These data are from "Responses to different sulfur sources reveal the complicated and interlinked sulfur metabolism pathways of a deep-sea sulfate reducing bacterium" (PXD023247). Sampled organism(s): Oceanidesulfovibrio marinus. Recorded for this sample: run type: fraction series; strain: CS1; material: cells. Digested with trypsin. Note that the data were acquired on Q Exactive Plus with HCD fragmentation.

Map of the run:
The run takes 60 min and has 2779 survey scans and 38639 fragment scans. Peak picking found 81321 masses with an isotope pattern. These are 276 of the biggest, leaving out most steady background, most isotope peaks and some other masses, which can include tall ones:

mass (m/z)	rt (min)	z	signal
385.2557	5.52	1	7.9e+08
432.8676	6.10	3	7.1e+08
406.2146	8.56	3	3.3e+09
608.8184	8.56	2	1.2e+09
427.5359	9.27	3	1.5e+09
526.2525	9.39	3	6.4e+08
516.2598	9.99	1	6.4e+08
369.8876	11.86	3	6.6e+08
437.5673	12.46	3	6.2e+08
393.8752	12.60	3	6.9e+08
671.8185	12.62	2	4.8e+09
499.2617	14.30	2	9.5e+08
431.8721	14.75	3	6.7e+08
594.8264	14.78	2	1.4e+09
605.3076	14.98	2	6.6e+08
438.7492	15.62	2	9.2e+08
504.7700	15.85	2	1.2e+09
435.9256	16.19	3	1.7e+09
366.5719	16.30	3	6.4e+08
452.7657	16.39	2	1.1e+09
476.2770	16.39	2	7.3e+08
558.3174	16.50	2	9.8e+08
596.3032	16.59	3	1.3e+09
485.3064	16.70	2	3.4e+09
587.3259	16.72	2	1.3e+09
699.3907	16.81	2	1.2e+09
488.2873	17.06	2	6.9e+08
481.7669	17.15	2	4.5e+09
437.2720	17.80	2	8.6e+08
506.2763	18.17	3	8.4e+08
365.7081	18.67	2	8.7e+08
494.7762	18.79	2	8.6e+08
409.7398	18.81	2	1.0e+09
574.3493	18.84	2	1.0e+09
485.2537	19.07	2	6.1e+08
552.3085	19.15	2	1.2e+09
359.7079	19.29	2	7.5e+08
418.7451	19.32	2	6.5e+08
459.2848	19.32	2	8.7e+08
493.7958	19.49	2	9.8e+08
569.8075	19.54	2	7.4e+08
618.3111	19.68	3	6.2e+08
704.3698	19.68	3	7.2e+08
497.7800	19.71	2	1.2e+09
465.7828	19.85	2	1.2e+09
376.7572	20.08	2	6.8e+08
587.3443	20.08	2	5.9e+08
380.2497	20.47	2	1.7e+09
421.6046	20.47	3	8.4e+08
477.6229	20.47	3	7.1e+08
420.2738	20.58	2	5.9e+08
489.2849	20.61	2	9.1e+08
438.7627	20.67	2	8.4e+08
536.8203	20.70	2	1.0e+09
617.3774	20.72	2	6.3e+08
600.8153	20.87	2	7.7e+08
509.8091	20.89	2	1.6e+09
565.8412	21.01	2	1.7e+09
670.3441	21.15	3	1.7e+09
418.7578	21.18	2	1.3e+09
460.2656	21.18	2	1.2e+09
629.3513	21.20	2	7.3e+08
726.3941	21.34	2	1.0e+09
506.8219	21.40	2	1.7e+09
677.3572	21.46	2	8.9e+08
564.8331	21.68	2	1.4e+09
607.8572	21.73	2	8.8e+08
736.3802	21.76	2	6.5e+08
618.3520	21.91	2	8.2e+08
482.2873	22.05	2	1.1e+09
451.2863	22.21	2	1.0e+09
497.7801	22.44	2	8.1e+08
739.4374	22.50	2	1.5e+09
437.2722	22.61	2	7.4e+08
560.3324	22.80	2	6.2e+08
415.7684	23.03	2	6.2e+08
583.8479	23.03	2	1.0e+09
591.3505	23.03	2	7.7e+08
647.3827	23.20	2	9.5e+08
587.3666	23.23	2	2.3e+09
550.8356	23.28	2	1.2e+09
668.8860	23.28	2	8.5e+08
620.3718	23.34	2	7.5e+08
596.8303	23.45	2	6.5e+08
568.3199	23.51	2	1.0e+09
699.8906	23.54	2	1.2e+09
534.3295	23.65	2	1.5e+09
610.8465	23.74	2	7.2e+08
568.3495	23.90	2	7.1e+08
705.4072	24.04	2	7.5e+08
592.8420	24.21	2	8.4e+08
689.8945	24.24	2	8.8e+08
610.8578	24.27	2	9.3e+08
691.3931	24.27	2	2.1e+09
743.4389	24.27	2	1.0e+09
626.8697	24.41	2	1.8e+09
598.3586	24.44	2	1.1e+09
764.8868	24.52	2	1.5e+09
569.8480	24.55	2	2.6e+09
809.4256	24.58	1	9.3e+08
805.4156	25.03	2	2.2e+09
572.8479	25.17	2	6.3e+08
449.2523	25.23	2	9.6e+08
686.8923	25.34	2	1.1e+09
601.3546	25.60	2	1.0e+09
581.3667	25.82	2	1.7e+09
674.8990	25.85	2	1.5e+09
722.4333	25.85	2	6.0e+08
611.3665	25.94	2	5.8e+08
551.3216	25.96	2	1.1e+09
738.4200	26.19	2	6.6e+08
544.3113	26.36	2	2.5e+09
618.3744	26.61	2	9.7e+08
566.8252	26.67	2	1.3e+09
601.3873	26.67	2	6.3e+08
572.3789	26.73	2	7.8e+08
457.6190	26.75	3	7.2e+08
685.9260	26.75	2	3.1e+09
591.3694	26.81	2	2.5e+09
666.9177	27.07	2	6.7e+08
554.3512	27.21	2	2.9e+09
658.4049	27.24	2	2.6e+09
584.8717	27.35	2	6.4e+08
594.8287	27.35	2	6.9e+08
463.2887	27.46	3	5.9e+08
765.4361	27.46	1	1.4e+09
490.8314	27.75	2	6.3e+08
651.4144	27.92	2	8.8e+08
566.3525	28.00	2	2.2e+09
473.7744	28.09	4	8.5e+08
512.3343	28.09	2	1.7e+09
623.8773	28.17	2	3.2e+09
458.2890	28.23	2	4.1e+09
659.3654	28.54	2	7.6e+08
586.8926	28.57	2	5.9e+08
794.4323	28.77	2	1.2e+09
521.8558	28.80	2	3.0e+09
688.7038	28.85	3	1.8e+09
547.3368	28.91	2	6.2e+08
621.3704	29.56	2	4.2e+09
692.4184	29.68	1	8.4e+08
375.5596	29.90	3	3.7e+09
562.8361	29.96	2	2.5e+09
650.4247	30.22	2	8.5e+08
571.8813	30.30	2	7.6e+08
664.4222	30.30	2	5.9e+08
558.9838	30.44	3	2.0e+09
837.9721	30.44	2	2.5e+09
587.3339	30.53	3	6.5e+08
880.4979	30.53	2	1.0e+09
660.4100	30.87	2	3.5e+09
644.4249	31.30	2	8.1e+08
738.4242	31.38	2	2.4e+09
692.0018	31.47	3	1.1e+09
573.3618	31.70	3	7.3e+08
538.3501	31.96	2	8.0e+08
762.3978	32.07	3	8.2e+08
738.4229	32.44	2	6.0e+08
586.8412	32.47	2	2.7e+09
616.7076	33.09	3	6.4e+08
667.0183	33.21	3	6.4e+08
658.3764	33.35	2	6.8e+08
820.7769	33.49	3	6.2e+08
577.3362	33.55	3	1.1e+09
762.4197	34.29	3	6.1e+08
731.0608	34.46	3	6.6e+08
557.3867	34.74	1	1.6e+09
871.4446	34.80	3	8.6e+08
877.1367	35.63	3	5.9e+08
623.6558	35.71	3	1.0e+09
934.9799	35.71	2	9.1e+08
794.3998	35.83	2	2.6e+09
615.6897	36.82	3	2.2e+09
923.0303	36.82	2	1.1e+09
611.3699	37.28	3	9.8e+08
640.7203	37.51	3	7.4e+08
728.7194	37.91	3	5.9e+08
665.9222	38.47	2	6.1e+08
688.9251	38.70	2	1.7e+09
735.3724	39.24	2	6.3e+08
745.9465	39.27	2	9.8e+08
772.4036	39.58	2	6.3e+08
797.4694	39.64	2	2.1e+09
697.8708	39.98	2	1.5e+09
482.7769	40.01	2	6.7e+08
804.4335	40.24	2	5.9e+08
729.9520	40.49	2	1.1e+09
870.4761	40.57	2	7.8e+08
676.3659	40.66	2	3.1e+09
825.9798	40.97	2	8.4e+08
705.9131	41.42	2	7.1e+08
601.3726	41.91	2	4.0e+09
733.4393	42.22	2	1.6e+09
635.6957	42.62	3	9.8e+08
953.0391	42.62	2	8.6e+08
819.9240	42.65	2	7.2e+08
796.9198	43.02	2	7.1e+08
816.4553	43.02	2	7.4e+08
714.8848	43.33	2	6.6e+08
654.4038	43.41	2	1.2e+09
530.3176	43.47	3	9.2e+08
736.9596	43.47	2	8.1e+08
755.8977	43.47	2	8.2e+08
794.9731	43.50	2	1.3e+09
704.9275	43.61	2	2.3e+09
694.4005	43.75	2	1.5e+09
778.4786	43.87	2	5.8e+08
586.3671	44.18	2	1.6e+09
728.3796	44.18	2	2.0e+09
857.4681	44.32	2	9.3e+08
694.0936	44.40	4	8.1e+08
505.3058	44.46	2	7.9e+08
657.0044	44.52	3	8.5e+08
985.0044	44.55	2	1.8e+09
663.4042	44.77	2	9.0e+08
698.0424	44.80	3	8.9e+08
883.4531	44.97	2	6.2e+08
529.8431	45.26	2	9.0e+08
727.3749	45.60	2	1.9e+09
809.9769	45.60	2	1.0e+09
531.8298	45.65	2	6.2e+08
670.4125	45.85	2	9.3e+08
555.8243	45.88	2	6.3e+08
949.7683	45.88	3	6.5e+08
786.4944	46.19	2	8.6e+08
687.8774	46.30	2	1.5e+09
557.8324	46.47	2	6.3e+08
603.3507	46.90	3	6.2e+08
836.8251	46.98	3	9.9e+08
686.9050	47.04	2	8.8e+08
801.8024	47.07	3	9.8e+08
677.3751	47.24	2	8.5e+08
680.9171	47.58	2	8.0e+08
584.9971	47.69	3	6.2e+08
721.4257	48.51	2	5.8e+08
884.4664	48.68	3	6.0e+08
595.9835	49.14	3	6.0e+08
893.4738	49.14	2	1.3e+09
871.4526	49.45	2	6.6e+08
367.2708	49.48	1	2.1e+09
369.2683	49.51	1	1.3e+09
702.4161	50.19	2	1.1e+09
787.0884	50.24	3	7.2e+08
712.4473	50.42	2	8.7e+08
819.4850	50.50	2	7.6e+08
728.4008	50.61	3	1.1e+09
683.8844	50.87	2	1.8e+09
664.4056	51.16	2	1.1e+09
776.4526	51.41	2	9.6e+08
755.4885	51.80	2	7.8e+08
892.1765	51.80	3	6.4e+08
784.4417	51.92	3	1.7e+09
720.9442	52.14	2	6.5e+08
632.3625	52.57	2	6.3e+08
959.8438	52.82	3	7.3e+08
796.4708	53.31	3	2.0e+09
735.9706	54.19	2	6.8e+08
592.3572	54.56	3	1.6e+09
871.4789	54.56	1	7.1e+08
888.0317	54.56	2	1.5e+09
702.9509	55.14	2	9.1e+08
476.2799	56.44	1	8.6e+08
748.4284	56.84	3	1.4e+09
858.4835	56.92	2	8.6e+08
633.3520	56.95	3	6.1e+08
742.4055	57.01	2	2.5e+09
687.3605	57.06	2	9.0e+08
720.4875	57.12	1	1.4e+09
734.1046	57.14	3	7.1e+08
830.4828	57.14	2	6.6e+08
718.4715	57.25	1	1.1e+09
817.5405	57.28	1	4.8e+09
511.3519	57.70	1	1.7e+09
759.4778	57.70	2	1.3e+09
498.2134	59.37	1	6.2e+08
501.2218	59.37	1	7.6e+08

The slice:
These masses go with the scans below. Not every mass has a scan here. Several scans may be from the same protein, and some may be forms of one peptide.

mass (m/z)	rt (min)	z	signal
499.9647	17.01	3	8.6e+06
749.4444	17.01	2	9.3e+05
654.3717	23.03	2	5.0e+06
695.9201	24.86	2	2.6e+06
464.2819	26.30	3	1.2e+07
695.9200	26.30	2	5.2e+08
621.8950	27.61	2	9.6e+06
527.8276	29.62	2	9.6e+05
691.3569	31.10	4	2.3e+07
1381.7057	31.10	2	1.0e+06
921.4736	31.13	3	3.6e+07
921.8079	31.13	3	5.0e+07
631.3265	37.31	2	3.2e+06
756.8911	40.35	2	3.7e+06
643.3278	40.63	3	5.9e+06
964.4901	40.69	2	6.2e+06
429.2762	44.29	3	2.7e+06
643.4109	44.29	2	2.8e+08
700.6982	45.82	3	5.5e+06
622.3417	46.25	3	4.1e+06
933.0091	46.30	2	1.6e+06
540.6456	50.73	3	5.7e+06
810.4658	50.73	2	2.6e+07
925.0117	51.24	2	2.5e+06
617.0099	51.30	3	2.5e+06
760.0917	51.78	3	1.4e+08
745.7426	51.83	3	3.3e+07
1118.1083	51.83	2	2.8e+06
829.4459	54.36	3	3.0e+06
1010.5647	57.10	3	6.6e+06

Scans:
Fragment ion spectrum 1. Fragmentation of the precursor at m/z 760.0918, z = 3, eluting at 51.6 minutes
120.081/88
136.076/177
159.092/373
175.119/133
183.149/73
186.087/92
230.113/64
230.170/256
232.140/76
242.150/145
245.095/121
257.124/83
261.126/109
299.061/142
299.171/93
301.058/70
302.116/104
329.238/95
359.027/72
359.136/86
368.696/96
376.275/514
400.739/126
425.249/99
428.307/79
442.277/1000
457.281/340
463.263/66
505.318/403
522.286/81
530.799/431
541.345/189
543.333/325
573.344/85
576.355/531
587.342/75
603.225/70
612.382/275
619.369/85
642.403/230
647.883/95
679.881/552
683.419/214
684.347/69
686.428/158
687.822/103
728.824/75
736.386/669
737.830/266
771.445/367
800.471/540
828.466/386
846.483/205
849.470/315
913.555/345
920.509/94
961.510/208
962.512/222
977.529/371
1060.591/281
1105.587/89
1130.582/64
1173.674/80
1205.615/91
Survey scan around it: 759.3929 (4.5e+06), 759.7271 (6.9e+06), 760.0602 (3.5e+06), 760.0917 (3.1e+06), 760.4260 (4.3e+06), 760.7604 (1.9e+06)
Ions assigned: 736.386 = y4 | 800.471 = b5 | 576.355 = y3 | 376.275 = y1 | 505.318 = y2 | 977.529 = y7 | 913.555 = b6 | 849.470 = y5 | 1060.591 = b7 | 230.170 = tag ion | 686.428 = b4 | 242.150 = GAL internal | 368.696 = y4++ | 920.509 = y6 | 299.171 = LQG internal | 1105.587 = y8 | 573.344 = b3 | 257.124 = QGA internal | 1173.674 = b8
Sequence: [TMT6plex]-IETLNLM[Oxidation]LQGALC[Carbamidomethyl]AEK[TMT6plex]
ID confidence: 0.99
Further peaks fit a co-eluting peptide: [TMT6plex]-VVDVEGPM[Oxidation]GWDYAAVPLGR (3+, m/z 759.39): 175.119 = y1 | 232.140 = y2 | 428.307 = b2 | 442.277 = y4 | 541.345 = y5 | 543.333 = b3 | 612.382 = y6 | 642.403 = b4 | 683.419 = y7 | 771.445 = b5 | 828.466 = b6 | 846.483 = y8 | 961.510 = y9

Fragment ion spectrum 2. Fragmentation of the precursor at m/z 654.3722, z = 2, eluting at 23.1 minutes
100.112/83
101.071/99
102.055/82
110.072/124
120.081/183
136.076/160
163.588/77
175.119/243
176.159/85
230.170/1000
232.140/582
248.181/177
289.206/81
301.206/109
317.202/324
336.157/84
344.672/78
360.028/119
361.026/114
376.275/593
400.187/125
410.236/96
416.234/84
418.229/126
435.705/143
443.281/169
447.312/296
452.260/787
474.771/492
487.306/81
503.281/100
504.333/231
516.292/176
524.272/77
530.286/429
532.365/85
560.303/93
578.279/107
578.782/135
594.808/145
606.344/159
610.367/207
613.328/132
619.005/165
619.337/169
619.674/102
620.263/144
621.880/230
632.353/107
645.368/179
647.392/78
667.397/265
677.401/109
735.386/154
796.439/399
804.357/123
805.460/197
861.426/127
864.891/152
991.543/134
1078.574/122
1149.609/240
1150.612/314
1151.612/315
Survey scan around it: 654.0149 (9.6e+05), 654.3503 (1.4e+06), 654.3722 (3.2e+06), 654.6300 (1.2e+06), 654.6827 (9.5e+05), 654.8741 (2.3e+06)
Ions assigned: 230.170 = tag ion | 376.275 = y1 | 317.202 = b1 | 447.312 = y2 | 805.460 = y6 | 645.368 = prec-H2O++ | 991.543 = y7 | 613.328 = b4-H2O | 861.426 = b6 | 677.401 = y4 | 503.281 = b2 | 560.303 = b3 | 102.055 = Imm-E | 289.206 = a1
Sequence: [TMT6plex]-SWGATEAK[TMT6plex]
ID confidence: 0.99

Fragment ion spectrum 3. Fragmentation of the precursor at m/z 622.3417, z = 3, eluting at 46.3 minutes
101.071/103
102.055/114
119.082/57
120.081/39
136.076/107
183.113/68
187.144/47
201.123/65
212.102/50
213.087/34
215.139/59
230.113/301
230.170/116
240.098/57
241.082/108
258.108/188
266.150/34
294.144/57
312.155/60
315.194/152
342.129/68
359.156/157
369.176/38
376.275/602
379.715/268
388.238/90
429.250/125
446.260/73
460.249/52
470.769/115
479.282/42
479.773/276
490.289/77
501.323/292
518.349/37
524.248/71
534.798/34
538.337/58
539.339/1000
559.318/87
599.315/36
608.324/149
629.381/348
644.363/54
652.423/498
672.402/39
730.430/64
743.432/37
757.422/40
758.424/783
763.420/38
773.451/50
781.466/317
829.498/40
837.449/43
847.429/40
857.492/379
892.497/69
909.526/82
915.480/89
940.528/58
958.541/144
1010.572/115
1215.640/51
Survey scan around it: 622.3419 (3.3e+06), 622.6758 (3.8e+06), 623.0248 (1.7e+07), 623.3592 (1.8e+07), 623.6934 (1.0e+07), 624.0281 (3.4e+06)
Ions assigned: 230.170 = tag ion | 915.480 = b7 | 559.318 = y5-CH4SO | 490.289 = b2 | 524.248 = y4 | 644.363 = b4 | 460.249 = y4-CH4SO | 212.102 = y3++ | 773.451 = y7-CH4SO | 837.449 = y7 | 672.402 = y6-CH4SO | 743.432 = b5
Sequence: [TMT6plex]-M[Oxidation]LPGVDGLTIVTTM[Oxidation]R
ID confidence: 0.90
Further peaks fit a co-eluting peptide: [TMT6plex]-SALQEVTQELYK[TMT6plex] (3+, m/z 623.03): 376.275 = y1 | 388.238 = b2 | 501.323 = b3 | 539.339 = y2 | 629.381 = b4 | 652.423 = y3 | 758.424 = b5 | 781.466 = y4 | 857.492 = b6 | 909.526 = y5 | 958.541 = b7 | 1010.572 = y6 | 1215.640 = b9

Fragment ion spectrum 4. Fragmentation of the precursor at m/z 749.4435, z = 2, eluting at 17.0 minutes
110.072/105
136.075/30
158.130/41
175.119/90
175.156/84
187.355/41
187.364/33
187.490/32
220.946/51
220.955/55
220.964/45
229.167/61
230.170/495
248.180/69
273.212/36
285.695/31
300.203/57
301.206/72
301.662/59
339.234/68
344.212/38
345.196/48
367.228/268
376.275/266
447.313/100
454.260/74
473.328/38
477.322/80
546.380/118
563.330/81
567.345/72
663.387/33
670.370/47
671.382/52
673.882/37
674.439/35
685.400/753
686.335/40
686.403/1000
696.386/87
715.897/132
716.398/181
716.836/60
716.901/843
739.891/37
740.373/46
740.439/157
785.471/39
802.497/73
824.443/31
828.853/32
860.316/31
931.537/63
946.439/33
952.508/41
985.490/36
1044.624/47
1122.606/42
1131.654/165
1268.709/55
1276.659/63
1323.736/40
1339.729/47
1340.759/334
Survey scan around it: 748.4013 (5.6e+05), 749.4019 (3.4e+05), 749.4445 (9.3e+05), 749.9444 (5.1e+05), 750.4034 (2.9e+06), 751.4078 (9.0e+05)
Ions assigned: 230.170 = tag ion | 367.228 = b1 | 376.275 = y1 | 1131.654 = y8 | 740.439 = prec-H2O++ | 546.380 = y3 | 110.072 = Imm-H | 696.386 = b4 | 454.260 = b2 | 802.497 = y5 | 567.345 = b3 | 339.234 = a1 | 931.537 = y6 | 1044.624 = y7 | 1122.606 = b8 | 952.508 = b6 | 785.471 = y5-NH3 | 674.439 = y4 | 824.443 = b5
Sequence: [TMT6plex]-HSLEQQGLK[TMT6plex]
ID confidence: 0.99

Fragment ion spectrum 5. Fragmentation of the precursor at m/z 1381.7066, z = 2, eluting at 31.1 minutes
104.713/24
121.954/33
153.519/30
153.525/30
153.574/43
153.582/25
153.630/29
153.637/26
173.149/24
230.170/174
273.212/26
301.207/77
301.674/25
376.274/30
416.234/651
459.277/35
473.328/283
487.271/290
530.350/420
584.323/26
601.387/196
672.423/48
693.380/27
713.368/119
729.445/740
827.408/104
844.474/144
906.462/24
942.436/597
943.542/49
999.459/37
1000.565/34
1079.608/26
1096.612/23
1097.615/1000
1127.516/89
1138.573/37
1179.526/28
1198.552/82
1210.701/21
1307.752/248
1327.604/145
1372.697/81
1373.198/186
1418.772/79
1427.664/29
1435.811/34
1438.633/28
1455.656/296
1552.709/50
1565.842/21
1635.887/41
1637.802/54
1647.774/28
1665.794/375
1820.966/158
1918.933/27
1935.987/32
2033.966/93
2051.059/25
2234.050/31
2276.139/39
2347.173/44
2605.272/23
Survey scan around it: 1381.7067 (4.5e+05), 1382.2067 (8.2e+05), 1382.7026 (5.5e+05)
Ions assigned: 1097.615 = y10 | 729.445 = y6 | 416.234 = b2 | 942.436 = b7 | 530.350 = y3 | 1665.794 = b14 | 1455.656 = b12 | 487.271 = b3 | 473.328 = y2 | 1307.752 = y12 | 601.387 = y4 | 1373.198 = prec-NH3++ | 230.170 = tag ion | 1820.966 = y17 | 1327.604 = b11 | 844.474 = y7 | 713.368 = b5 | 827.408 = b6 | 2033.966 = b18 | 1127.516 = b9 | 1198.552 = b10 | 1372.697 = prec-H2O++ | 1418.772 = y13-NH3 | 301.207 = b1 | 1637.802 = a14 | 1552.709 = b13 | 943.542 = y8 | 672.423 = y5 | 2347.173 = y22 | 1635.887 = y15 | 2276.139 = y21 | 1138.573 = y21++ | 999.459 = b8 | 459.277 = a3 | 1000.565 = y9 | 1435.811 = y13 | 1935.987 = y18 | 376.274 = y1 | 1427.664 = a12 | 1647.774 = b14-H2O | 1438.633 = b12-NH3 | 1918.933 = b17 | 273.212 = a1 | 1079.608 = y10-H2O | 584.323 = b4 | 1210.701 = y11
Sequence: [TMT6plex]-ADAPENN[Deamidated]GQAEQPIPGVDGAAGPK[TMT6plex]
ID confidence: 0.99

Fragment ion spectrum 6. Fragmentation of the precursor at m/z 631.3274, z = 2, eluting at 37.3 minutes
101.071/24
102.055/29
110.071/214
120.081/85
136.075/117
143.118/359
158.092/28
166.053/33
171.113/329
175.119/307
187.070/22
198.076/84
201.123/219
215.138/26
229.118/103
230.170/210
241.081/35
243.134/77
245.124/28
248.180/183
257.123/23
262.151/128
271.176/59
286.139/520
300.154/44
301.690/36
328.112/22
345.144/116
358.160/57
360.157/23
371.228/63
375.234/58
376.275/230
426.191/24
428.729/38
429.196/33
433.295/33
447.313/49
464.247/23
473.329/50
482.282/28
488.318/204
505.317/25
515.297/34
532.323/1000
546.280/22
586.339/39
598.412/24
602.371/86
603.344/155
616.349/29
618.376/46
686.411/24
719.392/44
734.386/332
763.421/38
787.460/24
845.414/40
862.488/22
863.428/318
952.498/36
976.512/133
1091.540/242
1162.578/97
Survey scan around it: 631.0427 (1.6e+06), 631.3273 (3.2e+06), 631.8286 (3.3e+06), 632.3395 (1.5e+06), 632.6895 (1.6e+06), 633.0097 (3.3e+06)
Ions assigned: 286.139 = b3 | 143.118 = a2 | 734.386 = y6 | 171.113 = b2 | 863.428 = y7 | 175.119 = y1 | 1091.540 = y9 | 201.123 = IS internal | 488.318 = y4 | 603.344 = y5 | 976.512 = y8 | 262.151 = y2 | 229.118 = DL internal | 1162.578 = y10 | 243.134 = LE internal | 375.234 = y3 | 358.160 = DLE internal | 300.154 = ADL internal | 845.414 = y7-H2O | 429.196 = ADLE internal | 102.055 = Imm-E | 245.124 = y2-NH3 | 158.092 = y1-NH3 | 215.138 = LE-CO internal | 360.157 = MDL internal | 187.070 = AD internal
Sequence: VADLEMDLISR
ID confidence: 0.99

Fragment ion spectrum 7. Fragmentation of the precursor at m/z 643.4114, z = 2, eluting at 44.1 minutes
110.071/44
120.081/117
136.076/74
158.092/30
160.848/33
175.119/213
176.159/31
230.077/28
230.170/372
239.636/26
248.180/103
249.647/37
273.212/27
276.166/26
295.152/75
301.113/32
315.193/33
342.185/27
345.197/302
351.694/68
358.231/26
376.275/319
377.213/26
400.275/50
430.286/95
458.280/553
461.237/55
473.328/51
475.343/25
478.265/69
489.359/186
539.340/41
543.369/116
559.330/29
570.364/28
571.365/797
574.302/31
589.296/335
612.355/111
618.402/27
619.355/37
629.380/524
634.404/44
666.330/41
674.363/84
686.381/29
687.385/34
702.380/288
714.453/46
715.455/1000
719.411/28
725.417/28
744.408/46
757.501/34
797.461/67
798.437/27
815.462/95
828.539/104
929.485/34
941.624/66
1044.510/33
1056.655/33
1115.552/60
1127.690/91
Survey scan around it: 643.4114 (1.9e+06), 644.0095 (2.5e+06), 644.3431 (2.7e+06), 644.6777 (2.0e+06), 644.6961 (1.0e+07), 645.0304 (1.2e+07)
Ions assigned: 715.455 = y4 | 571.365 = b3 | 458.280 = b2 | 230.170 = tag ion | 376.275 = y1 | 345.197 = b1 | 489.359 = y2 | 543.369 = a3 | 828.539 = y5 | 430.286 = a2 | 797.461 = b5 | 941.624 = y6 | 634.404 = prec-H2O++ | 618.402 = y3 | 358.231 = y4++
Sequence: [TMT6plex]-DLIPELK[TMT6plex]
ID confidence: 0.60
Other candidates: [TMT6plex]-DLLPEIK[TMT6plex] [0.40]
Mass alone cannot separate the I and L versions.
Further peaks fit a co-eluting peptide: [TMT6plex]-AC[Carbamidomethyl]QLIADNADPMLIR (3+, m/z 644.01): 175.119 = y1 | 461.237 = b2 | 589.296 = b3 | 629.380 = y5 | 702.380 = b4 | 744.408 = y6 | 815.462 = b5 | 929.485 = y8 | 1044.510 = y9 | 1115.552 = y10

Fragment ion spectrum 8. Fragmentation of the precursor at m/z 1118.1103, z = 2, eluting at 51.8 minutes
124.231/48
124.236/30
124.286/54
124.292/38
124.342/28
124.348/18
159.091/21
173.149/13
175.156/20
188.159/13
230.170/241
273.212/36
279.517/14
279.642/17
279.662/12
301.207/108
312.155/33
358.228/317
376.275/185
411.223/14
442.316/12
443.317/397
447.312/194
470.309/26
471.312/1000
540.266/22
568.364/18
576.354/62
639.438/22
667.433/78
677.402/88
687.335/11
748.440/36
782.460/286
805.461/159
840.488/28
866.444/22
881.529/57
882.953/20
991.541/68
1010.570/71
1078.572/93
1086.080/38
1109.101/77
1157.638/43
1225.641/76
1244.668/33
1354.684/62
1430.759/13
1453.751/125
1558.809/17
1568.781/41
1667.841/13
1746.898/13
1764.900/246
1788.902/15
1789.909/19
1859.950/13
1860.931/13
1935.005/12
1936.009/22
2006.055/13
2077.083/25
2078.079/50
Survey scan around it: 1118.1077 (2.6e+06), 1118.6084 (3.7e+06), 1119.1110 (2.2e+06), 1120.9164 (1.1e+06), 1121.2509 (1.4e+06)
Relative to scan 2, the neutral mass is about 927.48 Da heavier. The peaks in common include scan 2's y1, y2, y4, y6 and y7. Moved by the same mass: that scan's b1 to 1244.668 (b10 here), b2 to 1430.759 (b11 here), b6 to 1788.902 (b15 here).
Ions assigned: 471.312 = b3 | 443.317 = a3 | 358.228 = b2 | 782.460 = b6 | 1764.900 = y14 | 230.170 = tag ion | 447.312 = y2 | 376.275 = y1 | 805.461 = y6 | 1453.751 = y11 | 301.207 = b1 | 1078.572 = y8 | 677.402 = y4 | 667.433 = b5 | 1109.101 = prec-H2O++ | 1225.641 = y9 | 1010.570 = b8 | 991.541 = y7 | 576.354 = y3 | 1354.684 = y10 | 881.529 = b7 | 1157.638 = b9 | 1568.781 = y12 | 748.440 = y5 | 273.212 = a1 | 312.155 = PVD internal | 1244.668 = b10 | 639.438 = a5 | 540.266 = PVDVE internal | 1936.009 = y16 iso1 | 159.091 = Imm-W | 882.953 = y14++ | 1789.909 = b15 iso1 | 568.364 = b4 | 1558.809 = b13 | 1788.902 = b15 | 411.223 = PVDV internal | 1430.759 = b11 | 1859.950 = b16 | 1746.898 = y14-H2O | 1667.841 = y13 | 1935.005 = y16 | 687.335 = PVDVEF internal
Sequence: [TMT6plex]-AGIPVDVEFSWGATEAK[TMT6plex]
ID confidence: 0.99

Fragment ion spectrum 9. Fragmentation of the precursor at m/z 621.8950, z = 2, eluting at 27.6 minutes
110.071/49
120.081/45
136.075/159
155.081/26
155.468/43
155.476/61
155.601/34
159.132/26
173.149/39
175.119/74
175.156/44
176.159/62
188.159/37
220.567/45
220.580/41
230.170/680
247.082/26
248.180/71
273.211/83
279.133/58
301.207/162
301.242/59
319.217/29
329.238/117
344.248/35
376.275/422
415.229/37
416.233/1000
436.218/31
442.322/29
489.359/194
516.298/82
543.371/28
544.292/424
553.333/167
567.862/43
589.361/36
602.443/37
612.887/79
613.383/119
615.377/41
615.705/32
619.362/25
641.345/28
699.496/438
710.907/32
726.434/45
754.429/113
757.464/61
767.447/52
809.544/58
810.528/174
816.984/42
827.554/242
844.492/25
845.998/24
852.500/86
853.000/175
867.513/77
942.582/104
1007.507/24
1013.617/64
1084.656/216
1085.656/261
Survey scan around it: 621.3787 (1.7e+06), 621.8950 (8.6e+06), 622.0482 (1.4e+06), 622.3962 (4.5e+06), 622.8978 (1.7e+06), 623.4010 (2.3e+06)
Ions assigned: 416.233 = b2 | 230.170 = tag ion | 699.496 = y4 | 544.292 = b3 | 376.275 = y1 | 827.554 = y5 | 489.359 = y2 | 810.528 = y5-NH3 | 301.207 = b1 | 613.383 = prec-NH3++ | 754.429 = b5 | 942.582 = y6 | 273.211 = a1 | 516.298 = a3 | 612.887 = prec-H2O++ | 867.513 = b6 | 726.434 = a5 | 602.443 = y3 | 641.345 = b4
Sequence: [TMT6plex]-AN[Deamidated]QPILK[TMT6plex]
ID confidence: 0.99

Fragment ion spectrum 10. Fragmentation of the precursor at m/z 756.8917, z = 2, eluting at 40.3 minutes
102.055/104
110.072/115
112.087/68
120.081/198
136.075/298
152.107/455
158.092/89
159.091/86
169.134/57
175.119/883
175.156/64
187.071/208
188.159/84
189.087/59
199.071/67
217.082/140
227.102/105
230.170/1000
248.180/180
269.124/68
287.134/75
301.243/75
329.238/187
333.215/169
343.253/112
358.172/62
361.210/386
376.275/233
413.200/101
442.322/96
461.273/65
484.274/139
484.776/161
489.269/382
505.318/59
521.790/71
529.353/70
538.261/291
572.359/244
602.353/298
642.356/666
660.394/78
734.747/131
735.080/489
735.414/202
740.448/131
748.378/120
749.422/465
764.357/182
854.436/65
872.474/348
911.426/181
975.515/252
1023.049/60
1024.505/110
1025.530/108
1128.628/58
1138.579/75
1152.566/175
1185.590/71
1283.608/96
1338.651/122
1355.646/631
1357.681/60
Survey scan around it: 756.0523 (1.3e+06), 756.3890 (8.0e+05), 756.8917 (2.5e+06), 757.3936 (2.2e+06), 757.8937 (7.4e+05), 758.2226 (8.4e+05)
Ions assigned: 230.170 = tag ion | 175.119 = y1 | 749.422 = b4 | 361.210 = b1 | 489.269 = b2 | 602.353 = b3 | 136.075 = Imm-Y | 538.261 = y4 | 975.515 = b6 | 120.081 = Imm-F | 764.357 = y6 | 911.426 = y7 | 1152.566 = y9 | 333.215 = a1 | 1338.651 = b9 | 748.378 = prec-NH3++ | 1024.505 = y8 | 102.055 = Imm-E | 158.092 = y1-NH3 | 287.134 = y2-NH3 | 1138.579 = b7 | 112.087 = Imm-R-NH3 | 461.273 = a2 | 358.172 = y3-NH3
Sequence: [TMT6plex]-MQIFPEYAER
ID confidence: 0.99

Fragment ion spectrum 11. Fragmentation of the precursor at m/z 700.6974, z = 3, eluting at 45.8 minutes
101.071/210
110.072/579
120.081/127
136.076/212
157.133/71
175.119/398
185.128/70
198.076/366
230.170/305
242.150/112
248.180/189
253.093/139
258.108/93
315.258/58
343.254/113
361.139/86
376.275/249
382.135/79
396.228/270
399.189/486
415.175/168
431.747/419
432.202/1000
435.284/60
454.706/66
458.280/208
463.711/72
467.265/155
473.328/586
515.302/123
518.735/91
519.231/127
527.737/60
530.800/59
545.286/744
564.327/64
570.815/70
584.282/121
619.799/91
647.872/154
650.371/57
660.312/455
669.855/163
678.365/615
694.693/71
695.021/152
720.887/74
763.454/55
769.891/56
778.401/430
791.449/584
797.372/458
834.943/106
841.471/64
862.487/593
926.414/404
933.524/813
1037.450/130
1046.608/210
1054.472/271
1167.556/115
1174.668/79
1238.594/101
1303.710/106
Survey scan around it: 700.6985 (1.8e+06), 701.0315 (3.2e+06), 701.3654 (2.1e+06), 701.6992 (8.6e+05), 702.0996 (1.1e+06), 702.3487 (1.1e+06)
Ions assigned: 432.202 = y3 | 933.524 = b7 | 545.286 = y4 | 678.365 = b4 | 862.487 = b6 | 791.449 = b5 | 110.072 = Imm-H | 399.189 = y6++ | 797.372 = y6 | 660.312 = y5 | 778.401 = b12++ | 926.414 = y7 | 175.119 = y1 | 230.170 = tag ion | 1054.472 = y8 | 136.076 = Imm-Y | 101.071 = Imm-Q | 1046.608 = b8 | 458.280 = b2 | 415.175 = y3-NH3 | 695.021 = prec-NH3+++ | 253.093 = HD internal | 1037.450 = y8-NH3 | 519.231 = y8-NH3++ | 515.302 = b3 | 584.282 = y9++ | 1167.556 = y9 | 343.254 = b1 | 242.150 = LQ internal | 834.943 = b13++ | 1303.710 = b10 | 1238.594 = y10 | 258.108 = QE internal | 518.735 = y8-H2O++ | 619.799 = y10++ | 1174.668 = b9 | 382.135 = EHD internal | 720.887 = b11++ | 463.711 = y7++ | 157.133 = LA-CO internal | 694.693 = prec-H2O+++ | 185.128 = LA internal | 454.706 = y7-H2O++ | 527.737 = y8++ | 315.258 = a1 | 650.371 = a4 | 769.891 = b12-NH3++ | 763.454 = a5
Sequence: [TMT6plex]-LDGYLAALQEHDIPC[Carbamidomethyl]R
ID confidence: 0.99

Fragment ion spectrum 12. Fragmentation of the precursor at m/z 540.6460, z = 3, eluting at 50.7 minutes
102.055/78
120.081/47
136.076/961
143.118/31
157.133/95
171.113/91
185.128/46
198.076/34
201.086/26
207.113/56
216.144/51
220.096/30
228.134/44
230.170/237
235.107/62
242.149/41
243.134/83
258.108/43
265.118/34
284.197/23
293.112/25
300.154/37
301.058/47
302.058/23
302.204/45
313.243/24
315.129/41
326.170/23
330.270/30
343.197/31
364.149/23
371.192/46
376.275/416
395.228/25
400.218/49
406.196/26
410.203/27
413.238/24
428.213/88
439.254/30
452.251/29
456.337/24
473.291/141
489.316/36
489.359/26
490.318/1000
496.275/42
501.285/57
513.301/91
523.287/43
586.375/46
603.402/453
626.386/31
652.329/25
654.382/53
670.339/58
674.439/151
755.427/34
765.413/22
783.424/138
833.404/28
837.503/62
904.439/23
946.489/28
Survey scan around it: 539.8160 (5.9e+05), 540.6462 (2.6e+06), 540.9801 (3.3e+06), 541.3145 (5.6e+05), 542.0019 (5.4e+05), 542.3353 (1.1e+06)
Ions assigned: 490.318 = y2 | 136.076 = Imm-Y | 603.402 = y3 | 376.275 = y1 | 230.170 = tag ion | 674.439 = y4 | 473.291 = y2-NH3 | 783.424 = b8 | 157.133 = AL-CO internal | 171.113 = b2 | 428.213 = b5 | 243.134 = IE internal | 102.055 = Imm-E | 837.503 = y5 | 235.107 = YA internal | 207.113 = YA-CO internal | 654.382 = b7 | 400.218 = a5 | 185.128 = AL internal | 586.375 = y3-NH3 | 371.192 = b4 | 302.204 = y3++ | 228.134 = LN internal | 258.108 = GAE internal | 523.287 = b6-H2O | 242.149 = b3 | 315.129 = GAEG internal | 300.154 = EGI internal | 265.118 = EY-CO internal | 755.427 = a8 | 626.386 = a7 | 343.197 = a4 | 143.118 = a2 | 946.489 = b9 | 410.203 = b5-H2O | 406.196 = IEY internal | 201.086 = AE internal | 293.112 = EY internal | 413.238 = EGII internal | 284.197 = GII internal | 364.149 = EYA internal | 765.413 = b8-H2O
Sequence: LGAEGIIEYALNK[TMT6plex]
ID confidence: 0.99

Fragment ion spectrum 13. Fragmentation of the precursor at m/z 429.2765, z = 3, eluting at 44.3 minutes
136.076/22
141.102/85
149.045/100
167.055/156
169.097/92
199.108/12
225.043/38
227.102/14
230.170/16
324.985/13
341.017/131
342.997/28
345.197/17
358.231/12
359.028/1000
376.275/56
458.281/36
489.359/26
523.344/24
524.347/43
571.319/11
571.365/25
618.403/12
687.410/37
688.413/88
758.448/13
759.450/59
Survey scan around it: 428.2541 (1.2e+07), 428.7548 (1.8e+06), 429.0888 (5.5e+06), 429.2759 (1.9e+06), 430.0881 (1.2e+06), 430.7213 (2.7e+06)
Ions assigned: 376.275 = y1 | 458.281 = b2 | 489.359 = y2 | 571.365 = b3 | 345.197 = b1 | 230.170 = tag ion | 358.231 = y4++ | 618.403 = y3
Sequence: [TMT6plex]-DLIPELK[TMT6plex]
ID confidence: 0.55
Other candidates: [TMT6plex]-DLLPEIK[TMT6plex] [0.35]
Mass alone cannot separate the I and L versions.

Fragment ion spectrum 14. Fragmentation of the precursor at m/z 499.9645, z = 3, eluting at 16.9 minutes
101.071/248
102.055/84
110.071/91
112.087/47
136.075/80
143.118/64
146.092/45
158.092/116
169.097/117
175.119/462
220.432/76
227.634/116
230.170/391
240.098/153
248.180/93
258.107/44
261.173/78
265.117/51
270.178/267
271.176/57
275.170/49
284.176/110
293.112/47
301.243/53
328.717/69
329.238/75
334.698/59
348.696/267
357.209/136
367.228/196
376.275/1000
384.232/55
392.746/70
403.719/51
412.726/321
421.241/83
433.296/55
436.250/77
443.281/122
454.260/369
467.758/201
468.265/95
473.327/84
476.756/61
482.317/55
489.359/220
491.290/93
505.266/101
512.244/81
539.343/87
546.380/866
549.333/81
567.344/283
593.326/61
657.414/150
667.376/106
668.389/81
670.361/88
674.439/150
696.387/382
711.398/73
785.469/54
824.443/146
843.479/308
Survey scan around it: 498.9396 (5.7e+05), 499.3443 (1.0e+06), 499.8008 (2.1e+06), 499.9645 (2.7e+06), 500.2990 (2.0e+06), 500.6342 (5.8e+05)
Same neutral mass as scan 4, at another charge and at about the same time. Shared peaks include that scan's b1, b2, b3, b4, b5, y1, y3 and y4.
Ions assigned: 376.275 = y1 | 546.380 = y3 | 230.170 = tag ion | 696.387 = b4 | 454.260 = b2 | 412.726 = b5++ | 567.344 = b3 | 348.696 = b4++ | 101.071 = Imm-Q | 489.359 = y2 | 367.228 = b1 | 240.098 = EQ-H2O internal | 657.414 = y4-NH3 | 674.439 = y4 | 824.443 = b5 | 227.634 = b2++ | 284.176 = b3++ | 505.266 = b7++ | 110.071 = Imm-H | 102.055 = Imm-E | 549.333 = b3-H2O | 668.389 = a4 | 436.250 = b2-H2O | 476.756 = b6++ | 785.469 = y5-NH3 | 403.719 = b5-H2O++ | 275.170 = b3-H2O++ | 258.107 = EQ internal
Sequence: [TMT6plex]-HSLEQQGLK[TMT6plex]
ID confidence: 0.99

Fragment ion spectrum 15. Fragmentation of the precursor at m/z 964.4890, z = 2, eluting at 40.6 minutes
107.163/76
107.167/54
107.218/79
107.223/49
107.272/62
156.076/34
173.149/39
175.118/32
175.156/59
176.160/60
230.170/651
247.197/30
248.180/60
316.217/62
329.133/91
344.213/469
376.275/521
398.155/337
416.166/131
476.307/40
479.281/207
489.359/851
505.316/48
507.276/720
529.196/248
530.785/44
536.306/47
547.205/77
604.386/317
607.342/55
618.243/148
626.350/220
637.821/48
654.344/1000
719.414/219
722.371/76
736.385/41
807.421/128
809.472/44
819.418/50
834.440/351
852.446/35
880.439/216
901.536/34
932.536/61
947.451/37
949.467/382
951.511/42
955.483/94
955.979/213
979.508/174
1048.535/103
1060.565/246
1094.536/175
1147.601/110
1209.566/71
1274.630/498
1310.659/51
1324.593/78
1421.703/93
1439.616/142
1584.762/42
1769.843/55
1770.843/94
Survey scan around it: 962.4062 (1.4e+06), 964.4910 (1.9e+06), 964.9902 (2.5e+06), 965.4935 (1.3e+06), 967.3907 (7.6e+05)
Ions assigned: 654.344 = b3 | 489.359 = y2 | 507.276 = b2 | 230.170 = tag ion | 376.275 = y1 | 1274.630 = y9 | 344.213 = b1 | 949.467 = y6 | 834.440 = y5 | 604.386 = y3 | 626.350 = a3 | 719.414 = y4 | 880.439 = b5 | 955.979 = prec-NH3++ | 479.281 = a2 | 1094.536 = b7 | 979.508 = b6 | 1439.616 = b10 | 1048.535 = y7 | 955.483 = prec-H2O++ | 1421.703 = y10 | 1324.593 = b9 | 1209.566 = b8 | 316.217 = a1 | 637.821 = y9++ | 1584.762 = y11 | 951.511 = a6 | 852.446 = a5
Sequence: [TMT6plex]-NYFPEVN[Deamidated]DDDLK[TMT6plex]
ID confidence: 0.99

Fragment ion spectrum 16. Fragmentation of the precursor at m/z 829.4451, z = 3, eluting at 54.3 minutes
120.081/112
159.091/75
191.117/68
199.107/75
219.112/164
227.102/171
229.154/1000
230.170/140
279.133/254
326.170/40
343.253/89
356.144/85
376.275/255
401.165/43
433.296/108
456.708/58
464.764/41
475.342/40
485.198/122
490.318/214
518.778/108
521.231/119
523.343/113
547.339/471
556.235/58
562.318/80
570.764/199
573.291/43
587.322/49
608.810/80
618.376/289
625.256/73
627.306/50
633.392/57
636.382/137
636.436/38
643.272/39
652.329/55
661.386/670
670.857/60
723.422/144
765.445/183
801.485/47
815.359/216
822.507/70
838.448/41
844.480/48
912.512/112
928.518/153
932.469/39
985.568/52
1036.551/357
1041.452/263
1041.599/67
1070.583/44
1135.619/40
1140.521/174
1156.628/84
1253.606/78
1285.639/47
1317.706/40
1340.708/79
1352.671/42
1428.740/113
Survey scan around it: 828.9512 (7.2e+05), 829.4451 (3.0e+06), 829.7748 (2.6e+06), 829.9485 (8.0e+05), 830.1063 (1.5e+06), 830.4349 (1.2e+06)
Ions assigned: 661.386 = b4 | 547.339 = y4 | 618.376 = y5 | 376.275 = y1 | 490.318 = y3 | 765.445 = y6 | 230.170 = tag ion | 485.198 = PGTND internal | 912.512 = y7 | 120.081 = Imm-F | 433.296 = y2 | 562.318 = b3 | 556.235 = PGTNDA internal | 633.392 = a4 | 1285.639 = b11-H2O | 1070.583 = y9
Sequence: [TMT6plex]-AFNVPGTNDASLSAFFAGGGK[TMT6plex]
ID confidence: 0.99

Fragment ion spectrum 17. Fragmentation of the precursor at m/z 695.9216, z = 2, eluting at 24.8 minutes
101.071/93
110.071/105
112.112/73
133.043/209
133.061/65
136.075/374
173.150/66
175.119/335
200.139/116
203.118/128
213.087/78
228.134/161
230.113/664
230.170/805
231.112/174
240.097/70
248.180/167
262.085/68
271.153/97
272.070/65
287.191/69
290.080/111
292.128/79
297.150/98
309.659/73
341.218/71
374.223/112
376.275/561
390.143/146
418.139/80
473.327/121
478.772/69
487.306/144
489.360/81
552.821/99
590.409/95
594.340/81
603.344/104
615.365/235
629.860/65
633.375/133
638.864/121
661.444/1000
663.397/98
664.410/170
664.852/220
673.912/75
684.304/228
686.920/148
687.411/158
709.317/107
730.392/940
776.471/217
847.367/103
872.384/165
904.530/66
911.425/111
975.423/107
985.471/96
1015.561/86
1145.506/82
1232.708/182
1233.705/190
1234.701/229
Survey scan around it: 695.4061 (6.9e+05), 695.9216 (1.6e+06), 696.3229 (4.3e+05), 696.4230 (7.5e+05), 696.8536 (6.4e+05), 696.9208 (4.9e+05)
Ions assigned: 661.444 = y4 | 730.392 = b5 | 230.170 = tag ion | 376.275 = y1 | 615.365 = b4 | 776.471 = y5 | 687.411 = prec-NH3++ | 487.306 = b3 | 374.223 = b2 | 552.821 = y8++ | 590.409 = y3 | 101.071 = Imm-Q | 1015.561 = b8 | 489.360 = y2 | 287.191 = b1 | 904.530 = y6
Sequence: [TMT6plex]-GSLQDATIK[TMT6plex]
ID confidence: 0.99

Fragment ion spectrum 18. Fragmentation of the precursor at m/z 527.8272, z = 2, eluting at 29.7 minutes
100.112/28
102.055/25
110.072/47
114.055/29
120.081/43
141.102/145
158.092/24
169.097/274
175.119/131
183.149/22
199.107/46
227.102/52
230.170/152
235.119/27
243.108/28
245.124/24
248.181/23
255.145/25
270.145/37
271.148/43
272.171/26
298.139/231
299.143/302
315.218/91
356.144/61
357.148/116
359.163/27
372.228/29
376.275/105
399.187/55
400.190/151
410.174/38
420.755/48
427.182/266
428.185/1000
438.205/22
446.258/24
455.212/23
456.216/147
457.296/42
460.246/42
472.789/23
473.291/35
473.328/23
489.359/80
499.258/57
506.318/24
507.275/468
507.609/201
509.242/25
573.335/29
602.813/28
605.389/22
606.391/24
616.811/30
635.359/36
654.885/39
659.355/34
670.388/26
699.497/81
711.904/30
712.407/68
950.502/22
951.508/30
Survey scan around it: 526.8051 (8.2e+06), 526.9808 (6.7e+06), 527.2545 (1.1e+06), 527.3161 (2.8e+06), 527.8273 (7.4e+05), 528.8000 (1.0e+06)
Compared with scan 9, this peptide measures about 188.14 Da lighter. Shared peaks include scan 9's y1, y2 and y4.
Ions assigned: 230.170 = tag ion | 376.275 = y1 | 699.497 = y4 | 489.359 = y2 | 114.055 = b1
Sequence: [Acetyl]-ANQPILK[TMT6plex]
ID confidence: 0.90

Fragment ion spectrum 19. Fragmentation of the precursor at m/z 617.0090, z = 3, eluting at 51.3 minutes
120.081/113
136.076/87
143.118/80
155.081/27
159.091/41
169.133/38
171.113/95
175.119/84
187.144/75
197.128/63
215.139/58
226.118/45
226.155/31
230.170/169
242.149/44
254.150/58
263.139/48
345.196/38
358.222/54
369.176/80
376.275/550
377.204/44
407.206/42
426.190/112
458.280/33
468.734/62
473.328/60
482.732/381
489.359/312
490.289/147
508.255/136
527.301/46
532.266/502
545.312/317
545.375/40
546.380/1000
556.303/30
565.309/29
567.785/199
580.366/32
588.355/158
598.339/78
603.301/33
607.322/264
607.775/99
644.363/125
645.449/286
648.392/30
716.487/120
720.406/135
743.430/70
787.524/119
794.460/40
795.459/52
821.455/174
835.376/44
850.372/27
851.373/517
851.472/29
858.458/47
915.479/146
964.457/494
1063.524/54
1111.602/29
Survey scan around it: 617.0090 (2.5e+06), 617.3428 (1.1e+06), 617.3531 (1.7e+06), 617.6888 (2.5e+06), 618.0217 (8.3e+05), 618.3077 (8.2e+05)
Against scan 3, the neutral mass is about 16.00 Da lighter. Shared peaks include scan 3's b2, b4, b5 and b7. Moved by the same mass: that scan's y4 to 508.255, y7 to 821.455.
Ions assigned: 607.322 = y5 | 821.455 = y7 | 230.170 = tag ion | 490.289 = b2 | 915.479 = b7 | 508.255 = y4 | 720.406 = y6 | 644.363 = b4 | 175.119 = y1 | 743.430 = b5 | 858.458 = b6 | 377.204 = b1 | 407.206 = y3 | 794.460 = b6-CH4SO | 580.366 = b4-CH4SO | 1111.602 = b9-H2O
Sequence: [TMT6plex]-M[Oxidation]LPGVDGLTIVTTMR
ID confidence: 0.99

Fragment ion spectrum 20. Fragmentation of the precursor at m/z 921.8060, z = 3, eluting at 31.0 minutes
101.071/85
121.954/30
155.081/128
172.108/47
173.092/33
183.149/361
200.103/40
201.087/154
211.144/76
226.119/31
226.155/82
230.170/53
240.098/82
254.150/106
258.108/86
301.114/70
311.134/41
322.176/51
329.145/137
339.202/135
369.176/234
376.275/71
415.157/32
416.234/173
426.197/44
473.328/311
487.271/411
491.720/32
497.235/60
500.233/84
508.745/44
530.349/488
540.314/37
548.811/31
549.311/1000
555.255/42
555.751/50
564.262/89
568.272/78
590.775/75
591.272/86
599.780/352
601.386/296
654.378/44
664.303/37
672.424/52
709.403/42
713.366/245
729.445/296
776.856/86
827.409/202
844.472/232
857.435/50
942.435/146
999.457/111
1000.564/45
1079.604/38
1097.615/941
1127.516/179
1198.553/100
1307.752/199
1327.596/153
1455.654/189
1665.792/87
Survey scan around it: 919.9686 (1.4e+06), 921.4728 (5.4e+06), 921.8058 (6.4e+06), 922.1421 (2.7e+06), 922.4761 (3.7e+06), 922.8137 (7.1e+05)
Ions assigned: 549.311 = y10++ | 1097.615 = y10 | 530.349 = y3 | 487.271 = b3 | 183.149 = PI-CO internal | 473.328 = y2 | 729.445 = y6 | 601.386 = y4 | 713.366 = b5 | 369.176 = PGVD internal | 844.472 = y7 | 827.409 = b6 | 1307.752 = y12 | 1455.654 = b12 | 1127.516 = b9 | 416.234 = b2 | 201.087 = AE internal | 1327.596 = b11 | 942.435 = b7 | 329.145 = QAE internal | 339.202 = QPI internal | 155.081 = PG internal | 999.457 = b8 | 254.150 = PGV internal | 1198.553 = b10 | 1665.792 = b14 | 258.108 = EQ internal | 101.071 = Imm-Q | 240.098 = EQ-H2O internal | 211.144 = PI internal | 376.275 = y1 | 301.114 = N[Deamidated]GQ internal | 497.235 = PGVDGA internal | 230.170 = tag ion | 672.424 = y5 | 172.108 = QA-CO internal | 1000.564 = y9 | 654.378 = y12++ | 426.197 = AEQP internal | 709.403 = y13-H2O++ | 311.134 = QAE-H2O internal | 200.103 = QA internal | 1079.604 = y10-H2O | 173.092 = AE-CO internal | 415.157 = NN[Deamidated]GQ internal | 226.119 = QP internal
Sequence: [TMT6plex]-ADAPENN[Deamidated]GQAEQPIPGVDGAAGPK[TMT6plex] picked at isotope +1
ID confidence: 0.90

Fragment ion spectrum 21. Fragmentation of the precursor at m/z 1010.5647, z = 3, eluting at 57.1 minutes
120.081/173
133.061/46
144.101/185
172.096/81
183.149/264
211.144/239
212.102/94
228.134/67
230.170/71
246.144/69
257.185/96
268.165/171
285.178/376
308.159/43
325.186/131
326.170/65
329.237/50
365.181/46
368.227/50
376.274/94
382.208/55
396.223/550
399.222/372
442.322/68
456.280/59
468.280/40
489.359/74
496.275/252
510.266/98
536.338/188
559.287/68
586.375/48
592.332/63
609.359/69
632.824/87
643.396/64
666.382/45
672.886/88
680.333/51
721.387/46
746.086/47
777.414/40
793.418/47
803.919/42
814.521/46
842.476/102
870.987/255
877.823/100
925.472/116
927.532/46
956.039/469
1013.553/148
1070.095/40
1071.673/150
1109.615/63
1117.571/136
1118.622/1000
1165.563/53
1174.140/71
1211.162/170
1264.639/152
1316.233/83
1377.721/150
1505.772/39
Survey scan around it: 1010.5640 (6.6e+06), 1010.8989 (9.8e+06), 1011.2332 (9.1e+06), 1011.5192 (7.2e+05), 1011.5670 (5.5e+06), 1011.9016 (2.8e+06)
Ions assigned: no assignments
Sequence: none found

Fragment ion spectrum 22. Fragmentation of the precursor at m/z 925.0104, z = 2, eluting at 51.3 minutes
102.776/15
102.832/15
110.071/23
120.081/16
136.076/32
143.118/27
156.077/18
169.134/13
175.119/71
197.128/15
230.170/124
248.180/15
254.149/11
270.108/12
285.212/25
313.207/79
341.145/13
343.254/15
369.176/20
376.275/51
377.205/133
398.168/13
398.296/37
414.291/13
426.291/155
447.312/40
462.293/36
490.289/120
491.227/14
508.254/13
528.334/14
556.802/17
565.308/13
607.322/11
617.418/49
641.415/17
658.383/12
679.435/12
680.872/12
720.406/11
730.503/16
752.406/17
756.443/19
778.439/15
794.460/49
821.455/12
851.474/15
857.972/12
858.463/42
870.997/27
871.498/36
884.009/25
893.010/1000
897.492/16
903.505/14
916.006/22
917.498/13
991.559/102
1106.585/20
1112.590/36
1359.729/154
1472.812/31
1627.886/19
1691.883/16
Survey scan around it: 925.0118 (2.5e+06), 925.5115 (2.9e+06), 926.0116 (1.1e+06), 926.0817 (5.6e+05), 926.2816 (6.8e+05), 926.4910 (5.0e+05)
Same neutral mass as scan 19, at another charge and at about the same time. Recurring here: scan 19's b1, b2, b6, y1, y4, y5, y6 and y7.
Ions assigned: 893.010 = prec-CH4SO++ | 426.291 = b2-CH4SO | 1359.729 = y13 | 377.205 = b1 | 230.170 = tag ion | 490.289 = b2 | 991.559 = y9 | 175.119 = y1 | 794.460 = b6-CH4SO | 858.463 = b6 | 462.293 = a2 | 1472.812 = y14 | 916.006 = prec-H2O++ | 1106.585 = y10 | 369.176 = PGVD internal | 491.227 = y4-NH3 | 508.254 = y4 | 821.455 = y7 | 679.435 = b5-CH4SO | 607.322 = y5 | 720.406 = y6 | 254.149 = PGV internal
Sequence: [TMT6plex]-M[Oxidation]LPGVDGLTIVTTMR
ID confidence: 0.99

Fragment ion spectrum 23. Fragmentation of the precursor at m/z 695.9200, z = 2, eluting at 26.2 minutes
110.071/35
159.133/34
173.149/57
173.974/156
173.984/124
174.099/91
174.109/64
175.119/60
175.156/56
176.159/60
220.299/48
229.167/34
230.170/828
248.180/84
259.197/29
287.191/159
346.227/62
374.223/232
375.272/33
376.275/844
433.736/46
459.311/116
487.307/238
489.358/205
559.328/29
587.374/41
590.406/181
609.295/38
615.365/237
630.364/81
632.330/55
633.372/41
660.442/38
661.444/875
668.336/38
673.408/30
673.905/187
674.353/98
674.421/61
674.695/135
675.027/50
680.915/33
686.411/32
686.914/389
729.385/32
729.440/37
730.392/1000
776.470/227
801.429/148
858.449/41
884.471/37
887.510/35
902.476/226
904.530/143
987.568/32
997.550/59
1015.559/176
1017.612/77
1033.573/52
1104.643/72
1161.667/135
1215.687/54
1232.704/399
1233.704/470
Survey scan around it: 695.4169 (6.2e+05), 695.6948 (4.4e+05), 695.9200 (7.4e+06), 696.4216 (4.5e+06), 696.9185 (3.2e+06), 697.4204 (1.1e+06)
The same precursor as scan 17. Shared peaks include that scan's b5, b8, y1, y2, y3, y4, y5 and y6.
Ions assigned: 730.392 = b5 | 661.444 = y4 | 376.275 = y1 | 230.170 = tag ion | 686.914 = prec-H2O++ | 487.307 = b3 | 615.365 = b4 | 374.223 = b2 | 776.470 = y5 | 902.476 = b7 | 489.358 = y2 | 590.406 = y3 | 1015.559 = b8 | 287.191 = b1 | 801.429 = b6 | 904.530 = y6 | 459.311 = a3 | 1017.612 = y7 | 1104.643 = y8 | 346.227 = a2 | 997.550 = b8-H2O | 587.374 = a4 | 884.471 = b7-H2O | 887.510 = y6-NH3 | 987.568 = a8 | 259.197 = a1
Sequence: [TMT6plex]-GSLQDATIK[TMT6plex]
ID confidence: 0.99

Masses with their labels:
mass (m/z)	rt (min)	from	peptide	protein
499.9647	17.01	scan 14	[TMT6plex]-HSLEQQGLK[TMT6plex]	Flagellar hook-length control protein FliK (A0ABX6NGW7)
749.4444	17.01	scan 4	[TMT6plex]-HSLEQQGLK[TMT6plex]	Flagellar hook-length control protein FliK (A0ABX6NGW7)
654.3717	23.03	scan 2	[TMT6plex]-SWGATEAK[TMT6plex]	hisG
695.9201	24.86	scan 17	[TMT6plex]-GSLQDATIK[TMT6plex]	hisG
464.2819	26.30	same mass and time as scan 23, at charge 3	[TMT6plex]-GSLQDATIK[TMT6plex]	hisG
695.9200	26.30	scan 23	[TMT6plex]-GSLQDATIK[TMT6plex]	hisG
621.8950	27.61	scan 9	[TMT6plex]-AN[Deamidated]QPILK[TMT6plex]	hisG
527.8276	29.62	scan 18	[Acetyl]-ANQPILK[TMT6plex]	hisG
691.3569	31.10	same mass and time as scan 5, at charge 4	[TMT6plex]-ADAPENN[Deamidated]GQAEQPIPGVDGAAGPK[TMT6plex]	nusG
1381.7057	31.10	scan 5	[TMT6plex]-ADAPENN[Deamidated]GQAEQPIPGVDGAAGPK[TMT6plex]	nusG
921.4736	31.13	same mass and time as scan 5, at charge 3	[TMT6plex]-ADAPENN[Deamidated]GQAEQPIPGVDGAAGPK[TMT6plex]	nusG
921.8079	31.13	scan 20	[TMT6plex]-ADAPENN[Deamidated]GQAEQPIPGVDGAAGPK[TMT6plex] picked at isotope +1	nusG
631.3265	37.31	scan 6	VADLEMDLISR	DNA-binding response regulator (A0A6P1ZIN5)
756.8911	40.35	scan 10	[TMT6plex]-MQIFPEYAER	Flagellar hook-length control protein FliK (A0ABX6NGW7)
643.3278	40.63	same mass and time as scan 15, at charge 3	[TMT6plex]-NYFPEVN[Deamidated]DDDLK[TMT6plex]	hisG
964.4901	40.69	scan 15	[TMT6plex]-NYFPEVN[Deamidated]DDDLK[TMT6plex]	hisG
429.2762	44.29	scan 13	[TMT6plex]-DLIPELK[TMT6plex] (I or L uncertain)	hisG
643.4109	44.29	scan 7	[TMT6plex]-DLIPELK[TMT6plex] (I or L uncertain)	hisG
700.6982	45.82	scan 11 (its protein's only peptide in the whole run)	[TMT6plex]-LDGYLAALQEHDIPC[Carbamidomethyl]R	LacI family transcriptional regulator (A0A6P1ZLQ6) (rests on one peptide)
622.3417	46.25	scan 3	[TMT6plex]-M[Oxidation]LPGVDGLTIVTTM[Oxidation]R	DNA-binding response regulator (A0A6P1ZIN5)
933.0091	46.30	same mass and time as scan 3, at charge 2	[TMT6plex]-M[Oxidation]LPGVDGLTIVTTM[Oxidation]R	DNA-binding response regulator (A0A6P1ZIN5)
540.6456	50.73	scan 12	LGAEGIIEYALNK[TMT6plex]	hisG
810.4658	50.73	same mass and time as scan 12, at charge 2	LGAEGIIEYALNK[TMT6plex]	hisG
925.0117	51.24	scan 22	[TMT6plex]-M[Oxidation]LPGVDGLTIVTTMR	DNA-binding response regulator (A0A6P1ZIN5)
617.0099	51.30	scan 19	[TMT6plex]-M[Oxidation]LPGVDGLTIVTTMR	DNA-binding response regulator (A0A6P1ZIN5)
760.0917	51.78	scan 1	[TMT6plex]-IETLNLM[Oxidation]LQGALC[Carbamidomethyl]AEK[TMT6plex]	hisG
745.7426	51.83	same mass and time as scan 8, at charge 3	[TMT6plex]-AGIPVDVEFSWGATEAK[TMT6plex]	hisG
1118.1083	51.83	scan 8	[TMT6plex]-AGIPVDVEFSWGATEAK[TMT6plex]	hisG
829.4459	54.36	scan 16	[TMT6plex]-AFNVPGTNDASLSAFFAGGGK[TMT6plex]	Flagellar hook-length control protein FliK (A0ABX6NGW7)
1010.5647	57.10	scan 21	unassigned	-

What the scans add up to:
- Scans 1, 2, 7, 8, 9, 12, 13, 15, 17, 18 and 23: 8 peptides of ATP phosphoribosyltransferase (hisG, A0A6P1ZJL5). These scans cover residues 2-8, 14-22, 37-48, 137-153, 206-221, 271-277 and 279-291 of its 293 residues.
- Scans 3, 6, 19 and 22: 2 peptides of DNA-binding response regulator (DQK91_11650, A0A6P1ZIN5). These scans cover residues 53-67 and 130-140 of its 225 residues.
- Scans 4, 10, 14 and 16: 3 peptides of Flagellar hook-length control protein FliK (E8L03_07845, A0ABX6NGW7). These scans cover residues 1-10, 219-239 and 563-571 of its 647 residues.